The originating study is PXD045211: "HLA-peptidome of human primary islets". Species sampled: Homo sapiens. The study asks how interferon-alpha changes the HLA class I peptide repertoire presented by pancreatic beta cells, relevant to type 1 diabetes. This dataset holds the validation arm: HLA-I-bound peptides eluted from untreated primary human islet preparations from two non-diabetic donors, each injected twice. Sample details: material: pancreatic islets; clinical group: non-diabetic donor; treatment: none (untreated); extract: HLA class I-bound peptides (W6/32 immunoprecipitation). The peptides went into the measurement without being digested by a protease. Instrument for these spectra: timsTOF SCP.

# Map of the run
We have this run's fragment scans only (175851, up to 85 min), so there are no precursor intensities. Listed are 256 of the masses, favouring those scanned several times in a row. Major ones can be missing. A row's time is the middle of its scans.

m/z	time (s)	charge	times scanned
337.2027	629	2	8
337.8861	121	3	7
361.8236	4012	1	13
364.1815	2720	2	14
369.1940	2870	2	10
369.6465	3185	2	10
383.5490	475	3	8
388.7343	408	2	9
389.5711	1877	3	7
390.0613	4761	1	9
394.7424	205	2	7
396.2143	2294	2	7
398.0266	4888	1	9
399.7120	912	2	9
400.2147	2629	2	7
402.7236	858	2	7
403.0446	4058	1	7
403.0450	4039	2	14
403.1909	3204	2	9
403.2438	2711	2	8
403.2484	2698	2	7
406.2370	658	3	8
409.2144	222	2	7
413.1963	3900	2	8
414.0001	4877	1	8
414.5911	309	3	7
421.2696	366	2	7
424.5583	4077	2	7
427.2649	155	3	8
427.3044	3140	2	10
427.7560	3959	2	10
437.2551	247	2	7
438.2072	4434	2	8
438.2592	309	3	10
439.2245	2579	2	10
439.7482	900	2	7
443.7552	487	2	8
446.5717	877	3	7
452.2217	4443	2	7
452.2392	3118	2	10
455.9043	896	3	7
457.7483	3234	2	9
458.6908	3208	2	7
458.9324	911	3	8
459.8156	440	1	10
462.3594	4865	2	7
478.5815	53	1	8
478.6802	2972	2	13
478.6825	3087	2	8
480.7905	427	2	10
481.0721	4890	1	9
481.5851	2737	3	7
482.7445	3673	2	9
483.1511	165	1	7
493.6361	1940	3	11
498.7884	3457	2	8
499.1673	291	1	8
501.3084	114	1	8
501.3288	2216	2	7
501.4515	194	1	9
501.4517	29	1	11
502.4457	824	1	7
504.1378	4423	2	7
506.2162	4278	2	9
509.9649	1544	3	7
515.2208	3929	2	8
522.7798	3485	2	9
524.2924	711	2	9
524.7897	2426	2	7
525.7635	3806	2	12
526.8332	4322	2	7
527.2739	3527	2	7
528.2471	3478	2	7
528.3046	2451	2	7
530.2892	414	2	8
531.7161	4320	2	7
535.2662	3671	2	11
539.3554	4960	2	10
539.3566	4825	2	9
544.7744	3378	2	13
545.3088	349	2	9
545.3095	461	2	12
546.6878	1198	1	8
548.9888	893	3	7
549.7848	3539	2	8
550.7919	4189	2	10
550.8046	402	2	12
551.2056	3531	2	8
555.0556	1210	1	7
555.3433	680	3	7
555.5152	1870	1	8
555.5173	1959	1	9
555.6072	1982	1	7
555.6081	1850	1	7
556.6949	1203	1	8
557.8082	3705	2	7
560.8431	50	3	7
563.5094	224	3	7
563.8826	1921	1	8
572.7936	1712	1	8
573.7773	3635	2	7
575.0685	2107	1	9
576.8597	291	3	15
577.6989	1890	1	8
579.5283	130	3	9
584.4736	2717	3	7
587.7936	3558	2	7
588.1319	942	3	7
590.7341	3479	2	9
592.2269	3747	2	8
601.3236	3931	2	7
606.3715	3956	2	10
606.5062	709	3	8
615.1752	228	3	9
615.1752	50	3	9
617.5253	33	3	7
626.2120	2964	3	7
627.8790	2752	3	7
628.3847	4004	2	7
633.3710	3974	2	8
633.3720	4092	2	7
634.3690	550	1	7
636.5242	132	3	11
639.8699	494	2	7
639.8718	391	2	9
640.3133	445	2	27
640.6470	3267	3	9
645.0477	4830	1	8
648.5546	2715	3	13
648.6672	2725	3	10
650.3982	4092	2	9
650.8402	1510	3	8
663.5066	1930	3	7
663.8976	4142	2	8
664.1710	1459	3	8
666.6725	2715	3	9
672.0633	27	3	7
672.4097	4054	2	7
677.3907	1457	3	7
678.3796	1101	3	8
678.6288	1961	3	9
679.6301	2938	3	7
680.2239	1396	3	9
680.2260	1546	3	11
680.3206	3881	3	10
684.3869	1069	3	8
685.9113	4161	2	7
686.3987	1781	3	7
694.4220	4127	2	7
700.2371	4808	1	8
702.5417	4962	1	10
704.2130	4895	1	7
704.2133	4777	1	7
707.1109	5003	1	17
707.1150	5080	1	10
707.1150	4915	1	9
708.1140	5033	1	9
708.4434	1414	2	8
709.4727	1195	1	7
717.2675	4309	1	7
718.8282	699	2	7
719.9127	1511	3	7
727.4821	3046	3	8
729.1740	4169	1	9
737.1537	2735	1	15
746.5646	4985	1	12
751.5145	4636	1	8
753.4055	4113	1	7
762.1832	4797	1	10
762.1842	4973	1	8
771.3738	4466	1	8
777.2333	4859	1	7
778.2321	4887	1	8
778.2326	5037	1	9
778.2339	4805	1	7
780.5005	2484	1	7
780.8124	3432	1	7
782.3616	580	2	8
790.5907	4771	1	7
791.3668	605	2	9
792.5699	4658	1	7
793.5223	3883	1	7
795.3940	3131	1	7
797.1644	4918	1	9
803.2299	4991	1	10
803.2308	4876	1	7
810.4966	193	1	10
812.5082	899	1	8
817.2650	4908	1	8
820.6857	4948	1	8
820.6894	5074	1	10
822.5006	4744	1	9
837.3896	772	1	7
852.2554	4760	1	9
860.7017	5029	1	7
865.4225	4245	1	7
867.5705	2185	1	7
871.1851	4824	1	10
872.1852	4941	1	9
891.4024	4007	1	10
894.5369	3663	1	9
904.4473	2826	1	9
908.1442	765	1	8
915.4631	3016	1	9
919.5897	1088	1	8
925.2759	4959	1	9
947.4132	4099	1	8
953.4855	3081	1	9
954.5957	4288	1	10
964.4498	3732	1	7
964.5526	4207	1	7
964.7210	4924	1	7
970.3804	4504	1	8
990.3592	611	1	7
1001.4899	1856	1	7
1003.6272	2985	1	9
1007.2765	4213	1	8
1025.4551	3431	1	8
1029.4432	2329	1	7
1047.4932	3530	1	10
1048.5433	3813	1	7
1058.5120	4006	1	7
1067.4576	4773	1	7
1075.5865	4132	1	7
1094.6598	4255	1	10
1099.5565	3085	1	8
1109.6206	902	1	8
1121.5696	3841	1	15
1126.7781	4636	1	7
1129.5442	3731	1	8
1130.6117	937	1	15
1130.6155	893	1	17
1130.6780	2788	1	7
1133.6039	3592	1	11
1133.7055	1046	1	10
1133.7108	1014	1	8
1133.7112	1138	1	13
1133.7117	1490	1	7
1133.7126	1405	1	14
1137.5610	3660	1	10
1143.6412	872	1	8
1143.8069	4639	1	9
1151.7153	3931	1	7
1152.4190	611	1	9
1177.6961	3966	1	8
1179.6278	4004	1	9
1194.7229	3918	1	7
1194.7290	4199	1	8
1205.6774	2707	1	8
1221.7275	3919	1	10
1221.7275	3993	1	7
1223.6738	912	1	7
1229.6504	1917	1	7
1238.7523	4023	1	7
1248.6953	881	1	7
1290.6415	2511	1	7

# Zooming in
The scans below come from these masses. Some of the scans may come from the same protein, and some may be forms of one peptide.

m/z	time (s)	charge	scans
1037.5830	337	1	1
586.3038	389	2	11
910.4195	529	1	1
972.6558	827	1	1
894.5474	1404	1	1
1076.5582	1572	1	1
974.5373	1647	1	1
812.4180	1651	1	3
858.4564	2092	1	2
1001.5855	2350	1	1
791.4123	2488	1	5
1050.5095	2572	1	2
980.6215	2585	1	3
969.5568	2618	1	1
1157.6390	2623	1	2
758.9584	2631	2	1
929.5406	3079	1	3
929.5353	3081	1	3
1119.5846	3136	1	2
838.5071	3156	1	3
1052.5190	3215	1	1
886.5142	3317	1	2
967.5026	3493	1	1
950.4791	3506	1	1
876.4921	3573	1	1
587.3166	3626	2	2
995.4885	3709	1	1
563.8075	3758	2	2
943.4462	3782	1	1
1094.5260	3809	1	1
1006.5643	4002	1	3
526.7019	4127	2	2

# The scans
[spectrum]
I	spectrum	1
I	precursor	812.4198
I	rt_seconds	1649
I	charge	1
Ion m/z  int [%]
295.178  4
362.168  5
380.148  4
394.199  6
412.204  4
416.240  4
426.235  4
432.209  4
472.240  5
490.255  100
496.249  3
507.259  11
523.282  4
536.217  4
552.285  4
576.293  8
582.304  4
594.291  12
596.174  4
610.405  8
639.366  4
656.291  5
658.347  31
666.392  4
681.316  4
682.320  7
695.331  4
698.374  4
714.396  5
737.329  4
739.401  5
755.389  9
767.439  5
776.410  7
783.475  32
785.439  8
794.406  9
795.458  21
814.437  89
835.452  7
Match: GPPAPSSSL
How sure: 0.95
Protein: RNA polymerase II subunit A C-terminal domain phosphatase (CTDP1, Q9Y5B0)
Peak annotations: y5 490.255; y7 658.347; b7 594.291; b6 507.259; y8 755.389; precursor-H2O 794.406; b7-H2O 576.293; y5-H2O 472.240; b8 681.316

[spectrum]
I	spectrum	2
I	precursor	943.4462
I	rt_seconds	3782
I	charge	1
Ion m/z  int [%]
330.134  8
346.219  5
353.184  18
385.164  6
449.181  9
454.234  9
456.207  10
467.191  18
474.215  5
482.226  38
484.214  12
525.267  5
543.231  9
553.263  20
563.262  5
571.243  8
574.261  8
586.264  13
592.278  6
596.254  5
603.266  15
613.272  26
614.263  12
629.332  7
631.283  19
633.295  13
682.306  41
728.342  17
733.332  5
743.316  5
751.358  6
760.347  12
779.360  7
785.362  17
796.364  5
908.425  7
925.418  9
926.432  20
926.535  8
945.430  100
Match: ASGPGNFFF
How sure: 0.99
Protein: DnaJ homolog subfamily C member 7 (DNAJC7, Q99615)
Peak annotations: b7-H2O 613.272; b7 631.283; b6-NH3 467.191; y7 785.362; y6 728.342; b6 484.214; b7-NH3 614.263; b8-H2O 760.347; precursor-H2O 925.418; y4 574.261; internal PGNFF 563.262

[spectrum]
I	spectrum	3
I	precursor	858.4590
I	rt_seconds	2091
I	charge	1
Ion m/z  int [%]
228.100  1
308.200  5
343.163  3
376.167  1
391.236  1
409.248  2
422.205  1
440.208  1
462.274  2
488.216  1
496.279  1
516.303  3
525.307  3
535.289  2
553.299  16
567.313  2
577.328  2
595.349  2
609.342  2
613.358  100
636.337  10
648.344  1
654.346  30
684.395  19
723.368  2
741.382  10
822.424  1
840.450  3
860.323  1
Match: SSAPPITSV
How sure: 0.99
Protein: Splicing factor 3A subunit 1 (SF3A1, Q15459)
Peak annotations: y6 613.358; b7 654.346; y7 684.395; b6 553.299; b7-H2O 636.337; b8 741.382; internal PPI 308.200; a6 525.307; y5 516.303; b4 343.163; precursor-H2O 840.450; b6-H2O 535.289; b8-H2O 723.368; y6-H2O 595.349; internal PPIT 409.248; b5 440.208; b5-H2O 422.205; internal PPITS 496.279

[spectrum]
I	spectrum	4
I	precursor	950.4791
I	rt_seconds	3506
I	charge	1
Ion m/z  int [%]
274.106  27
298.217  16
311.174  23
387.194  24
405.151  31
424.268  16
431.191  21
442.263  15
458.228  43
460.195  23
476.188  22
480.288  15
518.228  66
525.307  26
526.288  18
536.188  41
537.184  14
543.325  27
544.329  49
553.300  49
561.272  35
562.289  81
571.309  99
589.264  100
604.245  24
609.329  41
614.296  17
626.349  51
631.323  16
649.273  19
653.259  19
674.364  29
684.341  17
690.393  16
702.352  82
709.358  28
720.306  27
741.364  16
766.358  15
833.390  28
Match: ALLSGEMMV
How sure: 0.99
Protein: ATP-dependent RNA helicase DDX19A (DDX19A, Q9NUU7) (or a close relative)
Peak annotations: b6 571.309; b7 702.352; b6-H2O 553.300; internal SGEM 405.151; a7 674.364; b8 833.390; internal SGE 274.106; internal LSGE 387.194; y6 653.259; b7-H2O 684.341; b5-H2O 424.268; b3 298.217; b5 442.263; y7 766.358

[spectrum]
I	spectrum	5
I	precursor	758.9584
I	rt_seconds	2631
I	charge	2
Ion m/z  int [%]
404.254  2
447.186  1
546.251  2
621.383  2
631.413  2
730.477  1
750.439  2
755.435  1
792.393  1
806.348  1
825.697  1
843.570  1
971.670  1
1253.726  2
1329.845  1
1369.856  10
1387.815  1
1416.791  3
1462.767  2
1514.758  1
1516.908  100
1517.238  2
Match: no peptide assigned

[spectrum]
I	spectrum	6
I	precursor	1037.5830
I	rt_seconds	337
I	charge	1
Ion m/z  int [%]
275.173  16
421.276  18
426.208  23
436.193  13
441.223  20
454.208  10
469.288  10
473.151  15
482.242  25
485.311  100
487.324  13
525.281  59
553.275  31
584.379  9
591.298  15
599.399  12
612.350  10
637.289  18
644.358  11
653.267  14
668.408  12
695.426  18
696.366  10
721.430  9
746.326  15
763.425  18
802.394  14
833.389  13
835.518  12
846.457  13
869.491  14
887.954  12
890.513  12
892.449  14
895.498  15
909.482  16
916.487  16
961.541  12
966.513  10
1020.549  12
Match: AASSHVPIQK
How sure: 0.99
Protein: Cullin-4B (CUL4B, Q13620)
Peak annotations: y4 485.311; a6 525.281; b6 553.275; a5 426.208; b8 763.425; y2 275.173; y8 895.498; b5-H2O 436.193; precursor-NH3 1020.549; b5 454.208; y5 584.379; y6 721.430

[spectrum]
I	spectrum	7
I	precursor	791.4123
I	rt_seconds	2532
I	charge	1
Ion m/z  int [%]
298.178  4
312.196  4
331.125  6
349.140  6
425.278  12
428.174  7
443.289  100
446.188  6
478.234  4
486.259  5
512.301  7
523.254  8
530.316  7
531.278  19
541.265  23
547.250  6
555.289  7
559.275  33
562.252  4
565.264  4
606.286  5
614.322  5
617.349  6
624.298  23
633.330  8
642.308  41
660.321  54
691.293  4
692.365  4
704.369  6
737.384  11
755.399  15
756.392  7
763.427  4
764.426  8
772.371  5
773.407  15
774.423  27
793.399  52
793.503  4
Match: SSSSPLTL
How sure: 0.99
Protein: E3 ubiquitin-protein ligase TTC3 (TTC3, P53804)
Peak annotations: y4 443.289; b7 660.321; b7-H2O 642.308; b6 559.275; b6-H2O 541.265; a6 531.278; precursor-H2O 773.407; y4-H2O 425.278; b5-H2O 428.174; y5 530.316; y5-H2O 512.301; b4 349.140; b4-H2O 331.125; y6 617.349; b5 446.188; y7 704.369; internal SPL 298.178; internal PLT 312.196

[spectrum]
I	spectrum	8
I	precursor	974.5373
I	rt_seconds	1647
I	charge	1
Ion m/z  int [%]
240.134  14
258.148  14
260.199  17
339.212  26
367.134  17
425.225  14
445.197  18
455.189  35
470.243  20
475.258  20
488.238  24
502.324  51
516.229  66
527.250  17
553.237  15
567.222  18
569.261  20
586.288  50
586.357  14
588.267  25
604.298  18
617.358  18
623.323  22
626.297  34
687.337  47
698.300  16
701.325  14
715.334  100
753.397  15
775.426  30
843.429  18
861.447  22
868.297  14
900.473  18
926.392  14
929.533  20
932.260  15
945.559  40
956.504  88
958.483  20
Match: AQASDLEKI
How sure: 0.90
Protein: Transaldolase (TALDO1, P37837)
Peak annotations: b7 715.334; precursor-H2O 956.504; y4 502.324; b6 586.288; a7 687.337; b5-H2O 455.189; y7 775.426; b6-NH3 569.261; y5 617.358; b8 843.429; internal SDLE 445.197; y2 260.199; b7-NH3 698.300; internal EK 258.148; internal EK-H2O 240.134

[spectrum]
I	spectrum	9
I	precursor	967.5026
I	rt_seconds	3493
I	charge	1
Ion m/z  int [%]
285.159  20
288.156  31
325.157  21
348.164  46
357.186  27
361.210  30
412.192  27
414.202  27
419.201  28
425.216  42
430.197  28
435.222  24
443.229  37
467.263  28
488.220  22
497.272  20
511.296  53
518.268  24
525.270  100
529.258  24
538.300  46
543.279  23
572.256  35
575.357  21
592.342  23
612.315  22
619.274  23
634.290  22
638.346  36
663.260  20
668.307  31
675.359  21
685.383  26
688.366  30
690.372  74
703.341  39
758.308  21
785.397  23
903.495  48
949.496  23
Match: GNIASIM(+15.99)VF
How sure: 0.99
Protein: Serine/threonine-protein phosphatase 6 catalytic subunit (PPP6C, O00743)
Peak annotations: y4 525.270; precursor-CH4SO 903.495; internal SIM(+15.99) 348.164; b6-H2O 538.300; b5-H2O 425.216; b7 703.341; b5 443.229; internal ASIM(+15.99) 419.201; y3 412.192; precursor-H2O 949.496; b8-NH3 785.397; y5 612.315; a7 675.359; b3 285.159

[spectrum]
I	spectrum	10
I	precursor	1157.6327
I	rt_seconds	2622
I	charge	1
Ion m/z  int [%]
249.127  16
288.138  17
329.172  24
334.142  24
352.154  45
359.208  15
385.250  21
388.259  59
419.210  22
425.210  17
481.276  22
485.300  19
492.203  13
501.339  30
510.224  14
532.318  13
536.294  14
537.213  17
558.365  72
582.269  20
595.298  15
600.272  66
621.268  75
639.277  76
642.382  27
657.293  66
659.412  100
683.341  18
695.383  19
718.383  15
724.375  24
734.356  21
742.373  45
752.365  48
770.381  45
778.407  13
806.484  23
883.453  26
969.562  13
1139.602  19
Match: STYFTGILQK
How sure: 0.99
Protein: Reticulon-1 (RTN1, Q16799)
Peak annotations: y6 659.412; b6-H2O 639.277; y5 558.365; b6 657.293; b5 600.272; y3 388.259; b7-H2O 752.365; a7 742.373; b3 352.154; b7 770.381; y4 501.339; y6-NH3 642.382; b8 883.453; y7 806.484; internal TGIL 385.250; internal FT 249.127

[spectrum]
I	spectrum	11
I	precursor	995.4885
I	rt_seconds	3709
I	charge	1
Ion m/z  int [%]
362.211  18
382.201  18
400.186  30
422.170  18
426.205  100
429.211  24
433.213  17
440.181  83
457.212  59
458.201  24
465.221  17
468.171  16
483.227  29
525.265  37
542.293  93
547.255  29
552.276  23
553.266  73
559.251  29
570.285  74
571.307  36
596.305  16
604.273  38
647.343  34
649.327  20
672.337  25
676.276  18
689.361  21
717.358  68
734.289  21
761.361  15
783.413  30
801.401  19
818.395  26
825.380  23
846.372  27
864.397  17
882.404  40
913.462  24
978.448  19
Match: IGNDGIFM(+15.99)L
How sure: 0.99
Protein: NEDD4 family-interacting protein 1 (NDFIP1, Q9BT67)
Peak annotations: y3 426.205; a6 542.293; b5-NH3 440.181; b6 570.285; b6-NH3 553.266; b7 717.358; b5 457.212; y8 882.404; y6-CH4SO 647.343; b4 400.186; b8-H2O 846.372; y8-CH4SO 818.395; a5 429.211; y7 825.380; b6-H2O 552.276; a7 689.361; precursor-NH3 978.448; y3-CH4SO 362.211; internal GIFM(+15.99) 465.221; b8 864.397; internal DGIF 433.213; y5 596.305

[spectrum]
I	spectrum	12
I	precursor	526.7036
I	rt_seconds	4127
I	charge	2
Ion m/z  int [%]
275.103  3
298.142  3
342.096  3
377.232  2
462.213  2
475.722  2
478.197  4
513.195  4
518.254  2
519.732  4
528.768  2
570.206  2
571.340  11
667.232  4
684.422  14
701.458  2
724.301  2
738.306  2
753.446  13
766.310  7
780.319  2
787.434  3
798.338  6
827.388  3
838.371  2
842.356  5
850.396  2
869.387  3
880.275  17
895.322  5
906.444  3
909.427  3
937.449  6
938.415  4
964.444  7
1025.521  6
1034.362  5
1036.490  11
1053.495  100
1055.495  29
Match: not identified

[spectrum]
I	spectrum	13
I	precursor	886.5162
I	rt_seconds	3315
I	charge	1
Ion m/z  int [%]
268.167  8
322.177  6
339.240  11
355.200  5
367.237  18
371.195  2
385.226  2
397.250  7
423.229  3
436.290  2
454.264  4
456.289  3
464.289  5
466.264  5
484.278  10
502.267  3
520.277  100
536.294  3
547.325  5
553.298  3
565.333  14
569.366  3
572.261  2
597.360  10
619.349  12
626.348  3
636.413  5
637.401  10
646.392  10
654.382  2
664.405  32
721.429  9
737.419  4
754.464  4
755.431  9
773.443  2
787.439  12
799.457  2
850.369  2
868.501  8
Match: VPAVPTVGF
How sure: 0.99
Protein: ADP-ribosylation factor-like protein 17 (ARL17A, Q8IVW1)
Peak annotations: y5 520.277; b7 664.405; b4 367.237; b6 565.333; y6 619.349; y8 787.439; a4 339.240; b7-H2O 646.392; b8 721.429; b3 268.167; precursor-H2O 868.501; internal VPTV 397.250; y3 322.177; internal PAVPT 466.264; a7 636.413; b6-H2O 547.325; b5 464.289; internal PTVG 355.200; y4 423.229; y5-H2O 502.267; a5 436.290

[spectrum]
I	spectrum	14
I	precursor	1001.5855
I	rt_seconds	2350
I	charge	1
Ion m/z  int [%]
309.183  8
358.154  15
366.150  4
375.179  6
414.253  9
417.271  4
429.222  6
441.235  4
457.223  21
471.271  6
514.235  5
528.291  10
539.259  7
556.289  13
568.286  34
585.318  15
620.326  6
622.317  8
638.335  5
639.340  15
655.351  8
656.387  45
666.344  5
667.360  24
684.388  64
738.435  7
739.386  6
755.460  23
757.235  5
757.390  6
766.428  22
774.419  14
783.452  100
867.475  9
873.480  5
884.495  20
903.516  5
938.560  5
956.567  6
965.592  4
Match: KVWGNVVTV
How sure: 0.99
Protein: Heterogeneous nuclear ribonucleoprotein R (HNRNPR, O43390)
Peak annotations: b7 783.452; b6 684.388; a6 656.387; b5-NH3 568.286; b6-NH3 667.360; a7 755.460; b7-NH3 766.428; internal VWGN 457.223; b8 884.495; internal WGN 358.154; b5 585.318; y7 774.419; b8-NH3 867.475; b3 414.253; b4 471.271; y7-NH3 757.390; y8 873.480; y4 417.271

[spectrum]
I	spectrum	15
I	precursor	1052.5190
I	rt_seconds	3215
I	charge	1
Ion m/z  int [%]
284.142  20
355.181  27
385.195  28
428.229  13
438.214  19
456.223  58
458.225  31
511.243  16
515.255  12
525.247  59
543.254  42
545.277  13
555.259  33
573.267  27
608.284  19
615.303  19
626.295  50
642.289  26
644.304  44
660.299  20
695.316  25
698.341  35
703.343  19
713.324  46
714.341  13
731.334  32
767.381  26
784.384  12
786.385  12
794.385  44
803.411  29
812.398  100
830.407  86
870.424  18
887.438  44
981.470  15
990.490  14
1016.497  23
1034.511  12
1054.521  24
Match: APWTSTSVGF
How sure: 0.99
Protein: Mitochondrial proton/calcium exchanger protein (LETM1, O95202)
Peak annotations: b8-H2O 812.398; b8 830.407; b5-H2O 525.247; b4 456.223; b6-H2O 626.295; b7-H2O 713.324; b9 887.438; b6 644.304; b5 543.254; y7 698.341; b7 731.334; internal PWTST 573.267; b3 355.181; internal PW 284.142; internal PWTSTS 660.299; a7 703.343; y9 981.470; a4 428.229; precursor-H2O 1034.511; a5 515.255

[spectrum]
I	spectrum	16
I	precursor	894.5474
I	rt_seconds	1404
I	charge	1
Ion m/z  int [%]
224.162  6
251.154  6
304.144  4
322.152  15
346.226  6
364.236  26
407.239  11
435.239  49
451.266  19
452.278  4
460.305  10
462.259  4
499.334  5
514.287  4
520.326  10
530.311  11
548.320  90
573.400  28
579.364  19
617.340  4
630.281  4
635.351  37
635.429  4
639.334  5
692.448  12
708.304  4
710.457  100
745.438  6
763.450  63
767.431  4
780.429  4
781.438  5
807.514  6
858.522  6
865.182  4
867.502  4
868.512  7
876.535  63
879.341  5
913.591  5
Match: SPHLISKL
How sure: 0.99
Protein: Putative pre-mRNA-splicing factor ATP-dependent RNA helicase DHX32 (DHX32, Q7L7V1)
Peak annotations: y6 710.457; b5 548.320; b7 763.450; precursor-H2O 876.535; b4 435.239; b6 635.351; y5 573.400; internal HLI 364.236; internal HLIS 451.266; b3 322.152; y6-H2O 692.448; b5-H2O 530.311; a4 407.239; a5 520.326; y7 807.514; internal HL 251.154; b7-H2O 745.438; b6-H2O 617.340

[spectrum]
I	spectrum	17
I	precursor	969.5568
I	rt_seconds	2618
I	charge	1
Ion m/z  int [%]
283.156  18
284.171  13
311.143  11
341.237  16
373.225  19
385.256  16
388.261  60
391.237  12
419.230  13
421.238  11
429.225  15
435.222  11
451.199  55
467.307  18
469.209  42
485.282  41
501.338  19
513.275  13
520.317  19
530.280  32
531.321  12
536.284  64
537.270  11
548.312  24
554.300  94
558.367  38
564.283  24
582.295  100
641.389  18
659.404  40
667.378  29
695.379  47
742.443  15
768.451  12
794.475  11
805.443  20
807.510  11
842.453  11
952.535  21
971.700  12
Against scan 10, this peptide measures about 188.08 Da lighter. Recurring here: that scan's y3, y4, y5 and y6. Shifted by that mass: scan 10's b6 to 469.209 (b4 here), b7 to 582.295 (b5 here), b8 to 695.379 (b6 here).
Match: YFTGILQK
How sure: 0.99
Protein: Reticulon-1 (RTN1, Q16799)
Peak annotations: b5 582.295; a5 554.300; y3 388.261; b4-H2O 451.199; b6 695.379; b4 469.209; y6 659.404; y5 558.367; a6 667.378; b5-H2O 564.283; precursor-NH3 952.535; b7-H2O 805.443; y4 501.338; y6-H2O 641.389; internal FTGI 419.230; b2 311.143

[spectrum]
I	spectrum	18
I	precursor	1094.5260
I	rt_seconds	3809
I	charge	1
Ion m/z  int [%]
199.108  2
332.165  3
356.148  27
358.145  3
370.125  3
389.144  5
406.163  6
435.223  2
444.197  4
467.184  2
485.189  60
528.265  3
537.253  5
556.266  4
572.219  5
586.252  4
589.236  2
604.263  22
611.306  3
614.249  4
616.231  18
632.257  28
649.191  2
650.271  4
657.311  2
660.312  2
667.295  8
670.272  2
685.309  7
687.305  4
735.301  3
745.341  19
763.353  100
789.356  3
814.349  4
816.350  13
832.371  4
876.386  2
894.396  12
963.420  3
Match: SLMPEEEFL
How sure: 0.99
Protein: Splicing factor 3A subunit 1 (SF3A1, Q15459)
Peak annotations: y6 763.353; internal PEEE 485.189; internal PEEEF 632.257; internal PEE 356.148; y6-H2O 745.341; b7 816.350; y7 894.396; internal EEF 406.163; y4 537.253; b6 687.305; b3 332.165; b8 963.420; internal MPE 358.145; y7-H2O 876.386

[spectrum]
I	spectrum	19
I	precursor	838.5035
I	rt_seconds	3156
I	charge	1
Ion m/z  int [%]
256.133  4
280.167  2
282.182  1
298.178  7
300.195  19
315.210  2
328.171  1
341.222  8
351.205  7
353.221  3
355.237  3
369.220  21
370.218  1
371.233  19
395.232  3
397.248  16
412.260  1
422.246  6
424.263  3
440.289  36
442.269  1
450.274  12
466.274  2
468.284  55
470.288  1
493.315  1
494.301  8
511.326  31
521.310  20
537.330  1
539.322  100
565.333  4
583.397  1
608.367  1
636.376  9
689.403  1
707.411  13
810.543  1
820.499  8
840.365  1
Match: APSLVAPAL
How sure: 0.99
Protein: Microtubule-associated protein RP/EB family member 1 (MAPRE1, Q15691)
Peak annotations: b6 539.322; b5 468.284; a5 440.289; a6 511.326; b4 369.220; b6-H2O 521.310; y3 300.195; y4 371.233; internal PSLV 397.248; b8 707.411; b5-H2O 450.274; b7 636.376; a4 341.222; precursor-H2O 820.499; internal PSL 298.178; b4-H2O 351.205; internal PSLVAP 565.333; b3 256.133; y4-H2O 353.221; internal PSL-H2O 280.167; b8-H2O 689.403; y5 470.288; y6 583.397; b4 13C 370.218; y3-H2O 282.182

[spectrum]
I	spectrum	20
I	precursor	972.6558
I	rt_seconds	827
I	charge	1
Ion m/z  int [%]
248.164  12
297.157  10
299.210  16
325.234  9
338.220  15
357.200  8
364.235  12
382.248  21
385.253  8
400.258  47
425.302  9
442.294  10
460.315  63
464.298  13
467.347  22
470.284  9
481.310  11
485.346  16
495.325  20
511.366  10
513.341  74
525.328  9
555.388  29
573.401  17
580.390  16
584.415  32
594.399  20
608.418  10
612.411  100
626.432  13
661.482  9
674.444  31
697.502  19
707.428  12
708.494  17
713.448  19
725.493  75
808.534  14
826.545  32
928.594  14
Match: LGKTIVITK
How sure: 0.99
Protein: Zinc finger matrin-type protein 2 (ZMAT2, Q96NC0)
Peak annotations: b6 612.411; b7 725.493; b5 513.341; y4 460.315; b4 400.258; b8 826.545; a6 584.415; y6 674.444; y5-H2O 555.388; b4-H2O 382.248; b6-H2O 594.399; a7 697.502; y5 573.401; a5 485.346; b3 299.210; b8-H2O 808.534; y2 248.164

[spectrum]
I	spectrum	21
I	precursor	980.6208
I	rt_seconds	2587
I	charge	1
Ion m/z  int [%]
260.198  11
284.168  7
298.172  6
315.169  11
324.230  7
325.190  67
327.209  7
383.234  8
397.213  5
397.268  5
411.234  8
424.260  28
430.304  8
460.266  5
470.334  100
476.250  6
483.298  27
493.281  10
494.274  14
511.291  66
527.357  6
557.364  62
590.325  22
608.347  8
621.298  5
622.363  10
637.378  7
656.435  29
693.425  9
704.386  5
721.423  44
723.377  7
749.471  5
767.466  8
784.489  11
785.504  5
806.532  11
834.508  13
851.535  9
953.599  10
Match: PVQVSPLIK
How sure: 0.99
Protein: ATP synthase F(0) complex subunit e, mitochondrial (ATP5ME, P56385)
Peak annotations: y4 470.334; b3 325.190; b5 511.291; y5 557.364; b7 721.423; y6 656.435; b4 424.260; a5 483.298; b6-H2O 590.325; b5-NH3 494.274; b8 834.508; y7 784.489; internal QVS 315.169; y2 260.198; b5-H2O 493.281; a7 693.425; y7-NH3 767.466; b6 608.347; internal PLI 324.230; internal VQV 327.209; internal SPL 298.172; b7-NH3 704.386; y7 13C 785.504

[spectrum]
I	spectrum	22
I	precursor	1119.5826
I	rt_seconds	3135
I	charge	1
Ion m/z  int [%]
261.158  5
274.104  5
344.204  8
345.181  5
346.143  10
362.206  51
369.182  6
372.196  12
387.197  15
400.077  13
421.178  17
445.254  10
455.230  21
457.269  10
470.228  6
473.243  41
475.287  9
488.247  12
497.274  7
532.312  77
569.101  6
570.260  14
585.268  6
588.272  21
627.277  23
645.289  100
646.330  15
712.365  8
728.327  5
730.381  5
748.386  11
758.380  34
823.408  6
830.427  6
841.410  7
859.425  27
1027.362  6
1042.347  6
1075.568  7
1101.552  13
Match: (-17.03)-QLFTDGITNK
How sure: 0.99
Protein: Ethanolamine kinase 1 (ETNK1, Q9HBU6)
Peak annotations: b6 645.289; y5 532.312; y3 362.206; b4 473.243; b7 758.380; b8 859.425; b6-H2O 627.277; b5 588.272; internal FTDG 421.178; b5-H2O 570.260; precursor-H2O 1101.552; b3 372.196; y7 748.386; a4 445.254; y4 475.287; a3 344.204; b8-H2O 841.410; y7-H2O 730.381; y2 261.158; internal TDG 274.104

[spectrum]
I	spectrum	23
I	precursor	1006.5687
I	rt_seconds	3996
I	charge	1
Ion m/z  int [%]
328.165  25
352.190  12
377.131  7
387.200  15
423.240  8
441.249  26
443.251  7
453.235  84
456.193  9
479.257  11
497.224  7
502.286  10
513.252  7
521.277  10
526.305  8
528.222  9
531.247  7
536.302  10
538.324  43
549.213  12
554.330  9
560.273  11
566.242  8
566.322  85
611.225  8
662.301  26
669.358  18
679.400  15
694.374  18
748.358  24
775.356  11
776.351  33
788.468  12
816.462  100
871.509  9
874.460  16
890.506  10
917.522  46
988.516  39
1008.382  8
Match: (-17.03)-QLIDIIHTA
How sure: 0.99
Protein: Testis-expressed protein 10 (TEX10, Q9NXF1)
Peak annotations: b7 816.462; b5 566.322; b4 453.235; b8 917.522; a5 538.324; y4 441.249; y3 328.165; y6 669.358; b6 679.400; a7 788.468; internal DIIH 479.257; y5 554.330; y4-H2O 423.240

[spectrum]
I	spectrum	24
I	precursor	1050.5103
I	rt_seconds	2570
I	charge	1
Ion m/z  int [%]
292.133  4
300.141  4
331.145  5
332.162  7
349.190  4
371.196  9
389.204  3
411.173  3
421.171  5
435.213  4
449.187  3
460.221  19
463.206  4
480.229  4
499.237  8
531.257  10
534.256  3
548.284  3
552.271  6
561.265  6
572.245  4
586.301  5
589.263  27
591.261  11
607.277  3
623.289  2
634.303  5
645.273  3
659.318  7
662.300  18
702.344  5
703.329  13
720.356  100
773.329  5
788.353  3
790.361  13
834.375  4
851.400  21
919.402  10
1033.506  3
Match: AQMPAYQEL
How sure: 0.99
Protein: Transaldolase (TALDO1, P37837)
Peak annotations: y6 720.356; internal PAYQE 589.263; y7 851.400; internal PAYQ 460.221; b6 662.300; b7 790.361; y6-NH3 703.329; b8 919.402; y3-H2O 371.196; b5 499.237; internal PAY 332.162; y4 552.271; y6-H2O 702.344; b3 331.145; a6 634.303; internal YQE 421.171; b7-NH3 773.329; internal YQ 292.133; internal MPAY 463.206; internal MPA 300.141; y7-NH3 834.375; b6-NH3 645.273; b4-NH3 411.173; y3 389.204; y4-H2O 534.256

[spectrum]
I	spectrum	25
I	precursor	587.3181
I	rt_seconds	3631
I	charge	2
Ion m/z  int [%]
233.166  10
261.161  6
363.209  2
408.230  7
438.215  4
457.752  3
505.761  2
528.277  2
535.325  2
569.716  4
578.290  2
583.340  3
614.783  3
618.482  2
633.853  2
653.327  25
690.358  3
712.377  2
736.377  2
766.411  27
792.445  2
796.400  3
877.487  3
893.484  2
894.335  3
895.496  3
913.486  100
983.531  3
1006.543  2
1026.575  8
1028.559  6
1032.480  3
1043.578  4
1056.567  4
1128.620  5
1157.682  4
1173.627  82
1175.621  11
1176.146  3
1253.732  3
Match: FLFLDRTYV
How sure: 0.99
Protein: Cullin-4B (CUL4B, Q13620) (or a close relative)
Peak annotations: y7 913.486; precursor 1173.627; y6 766.411; y5 653.327; a2 233.166; y8 1026.575; b3 408.230; b2 261.161; a8 1028.559; b8 1056.567; b7 893.484; b6 792.445

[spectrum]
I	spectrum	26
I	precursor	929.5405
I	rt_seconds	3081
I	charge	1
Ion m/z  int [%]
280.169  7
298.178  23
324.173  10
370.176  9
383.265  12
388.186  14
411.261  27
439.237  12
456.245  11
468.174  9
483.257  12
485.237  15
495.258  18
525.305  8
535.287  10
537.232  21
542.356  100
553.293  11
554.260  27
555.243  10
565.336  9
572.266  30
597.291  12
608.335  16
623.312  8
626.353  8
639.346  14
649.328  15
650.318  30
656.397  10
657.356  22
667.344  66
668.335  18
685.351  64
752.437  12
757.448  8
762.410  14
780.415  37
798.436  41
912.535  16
Match: ATTNPSLIL
How sure: 0.99
Protein: Transaldolase (TALDO1, P37837)
Peak annotations: y5 542.356; b7-H2O 667.344; b7 685.351; b8 798.436; b8-H2O 780.415; b6 572.266; b6-H2O 554.260; internal PSLI 411.261; internal PSL 298.178; a7 657.356; b7-NH3 668.335; b5 485.237; b4 388.186; y6 656.397; b6-NH3 555.243; b4-H2O 370.176; y7 757.448; internal PSL-H2O 280.169

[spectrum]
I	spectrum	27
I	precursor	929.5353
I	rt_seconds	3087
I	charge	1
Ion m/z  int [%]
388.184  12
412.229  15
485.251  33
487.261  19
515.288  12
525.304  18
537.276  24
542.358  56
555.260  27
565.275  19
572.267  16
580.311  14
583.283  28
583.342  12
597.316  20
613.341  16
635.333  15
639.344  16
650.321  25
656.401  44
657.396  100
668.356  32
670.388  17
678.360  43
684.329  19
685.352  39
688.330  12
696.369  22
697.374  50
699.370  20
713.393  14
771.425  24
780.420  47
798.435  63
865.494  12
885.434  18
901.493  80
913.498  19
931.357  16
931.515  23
Same precursor as scan 26 and at about the same time. Recurring here: scan 26's b4, b6, b7, b8, y5 and y6.
Match: ATTNPSLIL
How sure: 0.99
Protein: Transaldolase (TALDO1, P37837)
Peak annotations: b8 798.435; y5 542.358; b8-H2O 780.420; y6 656.401; b7 685.352; b6 572.267; b4 388.184

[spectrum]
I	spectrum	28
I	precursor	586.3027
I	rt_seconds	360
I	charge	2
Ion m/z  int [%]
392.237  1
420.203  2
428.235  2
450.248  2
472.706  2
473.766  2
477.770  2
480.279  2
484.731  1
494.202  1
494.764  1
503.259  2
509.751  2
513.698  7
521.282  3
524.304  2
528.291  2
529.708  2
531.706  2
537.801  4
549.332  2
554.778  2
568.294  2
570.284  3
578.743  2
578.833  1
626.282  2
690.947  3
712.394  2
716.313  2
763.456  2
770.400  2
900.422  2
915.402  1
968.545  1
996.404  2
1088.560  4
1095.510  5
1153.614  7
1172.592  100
Match: no peptide assigned

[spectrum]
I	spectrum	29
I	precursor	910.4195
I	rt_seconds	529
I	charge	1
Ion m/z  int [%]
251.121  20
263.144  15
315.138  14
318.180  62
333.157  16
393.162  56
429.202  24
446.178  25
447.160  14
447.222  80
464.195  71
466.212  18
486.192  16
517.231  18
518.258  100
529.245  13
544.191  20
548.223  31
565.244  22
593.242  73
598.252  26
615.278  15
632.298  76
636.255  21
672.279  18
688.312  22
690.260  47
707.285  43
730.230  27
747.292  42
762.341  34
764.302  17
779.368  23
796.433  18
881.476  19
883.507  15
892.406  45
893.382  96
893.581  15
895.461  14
Match: MFNAENGK
How sure: 0.99
Protein: Transaldolase (TALDO1, P37837)
Peak annotations: y5 518.258; precursor-NH3 893.382; y4 447.222; y6 632.298; b5 593.242; b4 464.195; y3 318.180; b3 393.162; b6-NH3 690.260; precursor-H2O 892.406; b6 707.285; b7-NH3 747.292; y7-NH3 762.341; b4-H2O 446.178; y4-H2O 429.202; y7 779.368; a5 565.244; a2 251.121; b7 764.302; internal FNA 333.157; y6-NH3 615.278; b4-NH3 447.160

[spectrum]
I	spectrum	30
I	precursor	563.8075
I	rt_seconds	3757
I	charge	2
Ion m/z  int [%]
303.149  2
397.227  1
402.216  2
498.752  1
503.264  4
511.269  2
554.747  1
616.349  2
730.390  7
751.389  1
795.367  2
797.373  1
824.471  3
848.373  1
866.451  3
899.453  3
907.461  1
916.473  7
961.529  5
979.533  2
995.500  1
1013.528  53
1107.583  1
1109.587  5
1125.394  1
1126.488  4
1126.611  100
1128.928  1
Match: LPWNITVHF
How sure: 0.99
Protein: Autophagy protein 5 (ATG5, Q9H1Y0)
Peak annotations: precursor 1126.611; y8 1013.528; y6 730.390; y7 916.473; b8 961.529; y4 503.264; y7-NH3 899.453; b7 824.471; y2 303.149; y5 616.349; b4 511.269; y3 402.216; y8-NH3^2 498.752; b3 397.227

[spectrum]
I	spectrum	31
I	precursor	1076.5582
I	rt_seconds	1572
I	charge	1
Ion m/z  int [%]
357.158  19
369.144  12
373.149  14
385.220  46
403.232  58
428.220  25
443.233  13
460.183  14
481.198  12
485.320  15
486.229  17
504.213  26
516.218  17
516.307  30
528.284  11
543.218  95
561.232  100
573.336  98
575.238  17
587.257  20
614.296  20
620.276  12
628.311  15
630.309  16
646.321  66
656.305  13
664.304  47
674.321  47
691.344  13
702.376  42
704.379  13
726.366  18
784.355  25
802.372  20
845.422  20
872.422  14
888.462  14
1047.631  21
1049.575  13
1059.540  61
Match: STWEGIQAGK
How sure: 0.99
Protein: Transaldolase (TALDO1, P37837)
Peak annotations: b5 561.232; y6 573.336; b5-H2O 543.218; a6 646.321; precursor-NH3 1059.540; y4 403.232; b6 674.321; y4-H2O 385.220; y7 702.376; y5 516.307; b4 504.213; internal EGIQ 428.220; b7-H2O 784.355; b7 802.372; internal WEGI 486.229; internal WEG 373.149; y8 888.462; b6-H2O 656.305

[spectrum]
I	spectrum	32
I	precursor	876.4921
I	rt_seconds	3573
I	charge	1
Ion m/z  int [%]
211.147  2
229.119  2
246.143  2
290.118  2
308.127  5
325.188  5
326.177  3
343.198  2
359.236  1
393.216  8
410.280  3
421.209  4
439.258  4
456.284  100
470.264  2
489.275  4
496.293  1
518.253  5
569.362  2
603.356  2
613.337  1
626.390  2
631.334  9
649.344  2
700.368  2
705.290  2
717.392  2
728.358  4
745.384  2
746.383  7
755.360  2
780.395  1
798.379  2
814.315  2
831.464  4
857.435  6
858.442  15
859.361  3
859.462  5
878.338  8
Match: YSGIPLNL
How sure: 0.98
Protein: Gamma-aminobutyric acid receptor subunit beta-1 (GABRB1, P18505) (or a close relative)
Peak annotations: y4 456.284; precursor-H2O 858.442; b6 631.334; a4 393.216; internal PLN 325.188; b5 518.253; b3 308.127; precursor-NH3 859.462; b7-NH3 728.358; y4-NH3 439.258; b4 421.209; a6 603.356; b7 745.384; y6 626.390; internal IP 211.147; a7 717.392; y5 569.362; y2 246.143; y3 359.236; b6-H2O 613.337

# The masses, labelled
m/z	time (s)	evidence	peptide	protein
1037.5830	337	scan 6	AASSHVPIQK	CUL4B
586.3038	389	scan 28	unknown	-
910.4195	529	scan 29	MFNAENGK	TALDO1
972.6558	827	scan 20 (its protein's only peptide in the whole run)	LGKTIVITK	ZMAT2 (rests on one peptide)
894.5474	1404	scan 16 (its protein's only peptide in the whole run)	SPHLISKL	DHX32 (rests on one peptide)
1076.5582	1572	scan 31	STWEGIQAGK	TALDO1
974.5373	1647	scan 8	AQASDLEKI	TALDO1
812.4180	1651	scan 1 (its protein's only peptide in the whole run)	GPPAPSSSL	CTDP1 (rests on one peptide)
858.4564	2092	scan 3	SSAPPITSV	SF3A1
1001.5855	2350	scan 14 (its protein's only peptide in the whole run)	KVWGNVVTV	HNRNPR (rests on one peptide)
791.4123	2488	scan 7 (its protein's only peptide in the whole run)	SSSSPLTL	TTC3 (rests on one peptide)
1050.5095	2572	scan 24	AQMPAYQEL	TALDO1
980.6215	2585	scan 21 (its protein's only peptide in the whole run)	PVQVSPLIK	ATP5ME (rests on one peptide)
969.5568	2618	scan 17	YFTGILQK	RTN1
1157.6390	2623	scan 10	STYFTGILQK	RTN1
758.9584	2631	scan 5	unknown	-
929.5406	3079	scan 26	ATTNPSLIL	TALDO1
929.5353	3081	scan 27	ATTNPSLIL	TALDO1
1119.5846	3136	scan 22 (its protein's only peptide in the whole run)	(-17.03)-QLFTDGITNK	ETNK1 (rests on one peptide)
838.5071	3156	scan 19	APSLVAPAL	MAPRE1
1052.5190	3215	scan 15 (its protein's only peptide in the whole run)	APWTSTSVGF	LETM1 (rests on one peptide)
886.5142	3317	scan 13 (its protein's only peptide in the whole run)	VPAVPTVGF	ARL17A (rests on one peptide)
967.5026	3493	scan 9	GNIASIM(+15.99)VF	PPP6C
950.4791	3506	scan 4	ALLSGEMMV	DDX19A (or a close relative)
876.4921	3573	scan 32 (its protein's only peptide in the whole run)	YSGIPLNL	GABRB1 (or a close relative) (rests on one peptide)
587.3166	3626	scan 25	FLFLDRTYV	CUL4B (or a close relative)
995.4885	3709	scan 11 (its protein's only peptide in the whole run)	IGNDGIFM(+15.99)L	NDFIP1 (rests on one peptide)
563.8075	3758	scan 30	LPWNITVHF	ATG5
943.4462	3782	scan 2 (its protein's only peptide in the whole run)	ASGPGNFFF	DNAJC7 (rests on one peptide)
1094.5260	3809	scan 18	SLMPEEEFL	SF3A1
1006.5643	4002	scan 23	(-17.03)-QLIDIIHTA	TEX10
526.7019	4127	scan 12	unknown	-

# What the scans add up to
- Scans 3 and 18: 2 peptides of Splicing factor 3A subunit 1 (SF3A1, Q15459). These scans cover residues 568-576 and 690-698 of its 793 residues.
- Scans 6 and 25: 2 peptides of Cullin-4B (CUL4B, Q13620). These scans cover residues 108-117 and 307-315 of its 913 residues. 1 of the peptides could also come from a close relative.
- Scans 8, 24, 26, 27, 29 and 31: 5 peptides of Transaldolase (TALDO1, P37837). These scans cover residues 42-50, 53-61, 145-154, 279-287 and 330-337 of its 337 residues.
- Scans 10 and 17: 2 peptides of Reticulon-1 (RTN1, Q16799). These scans cover residues 120-129 of its 776 residues.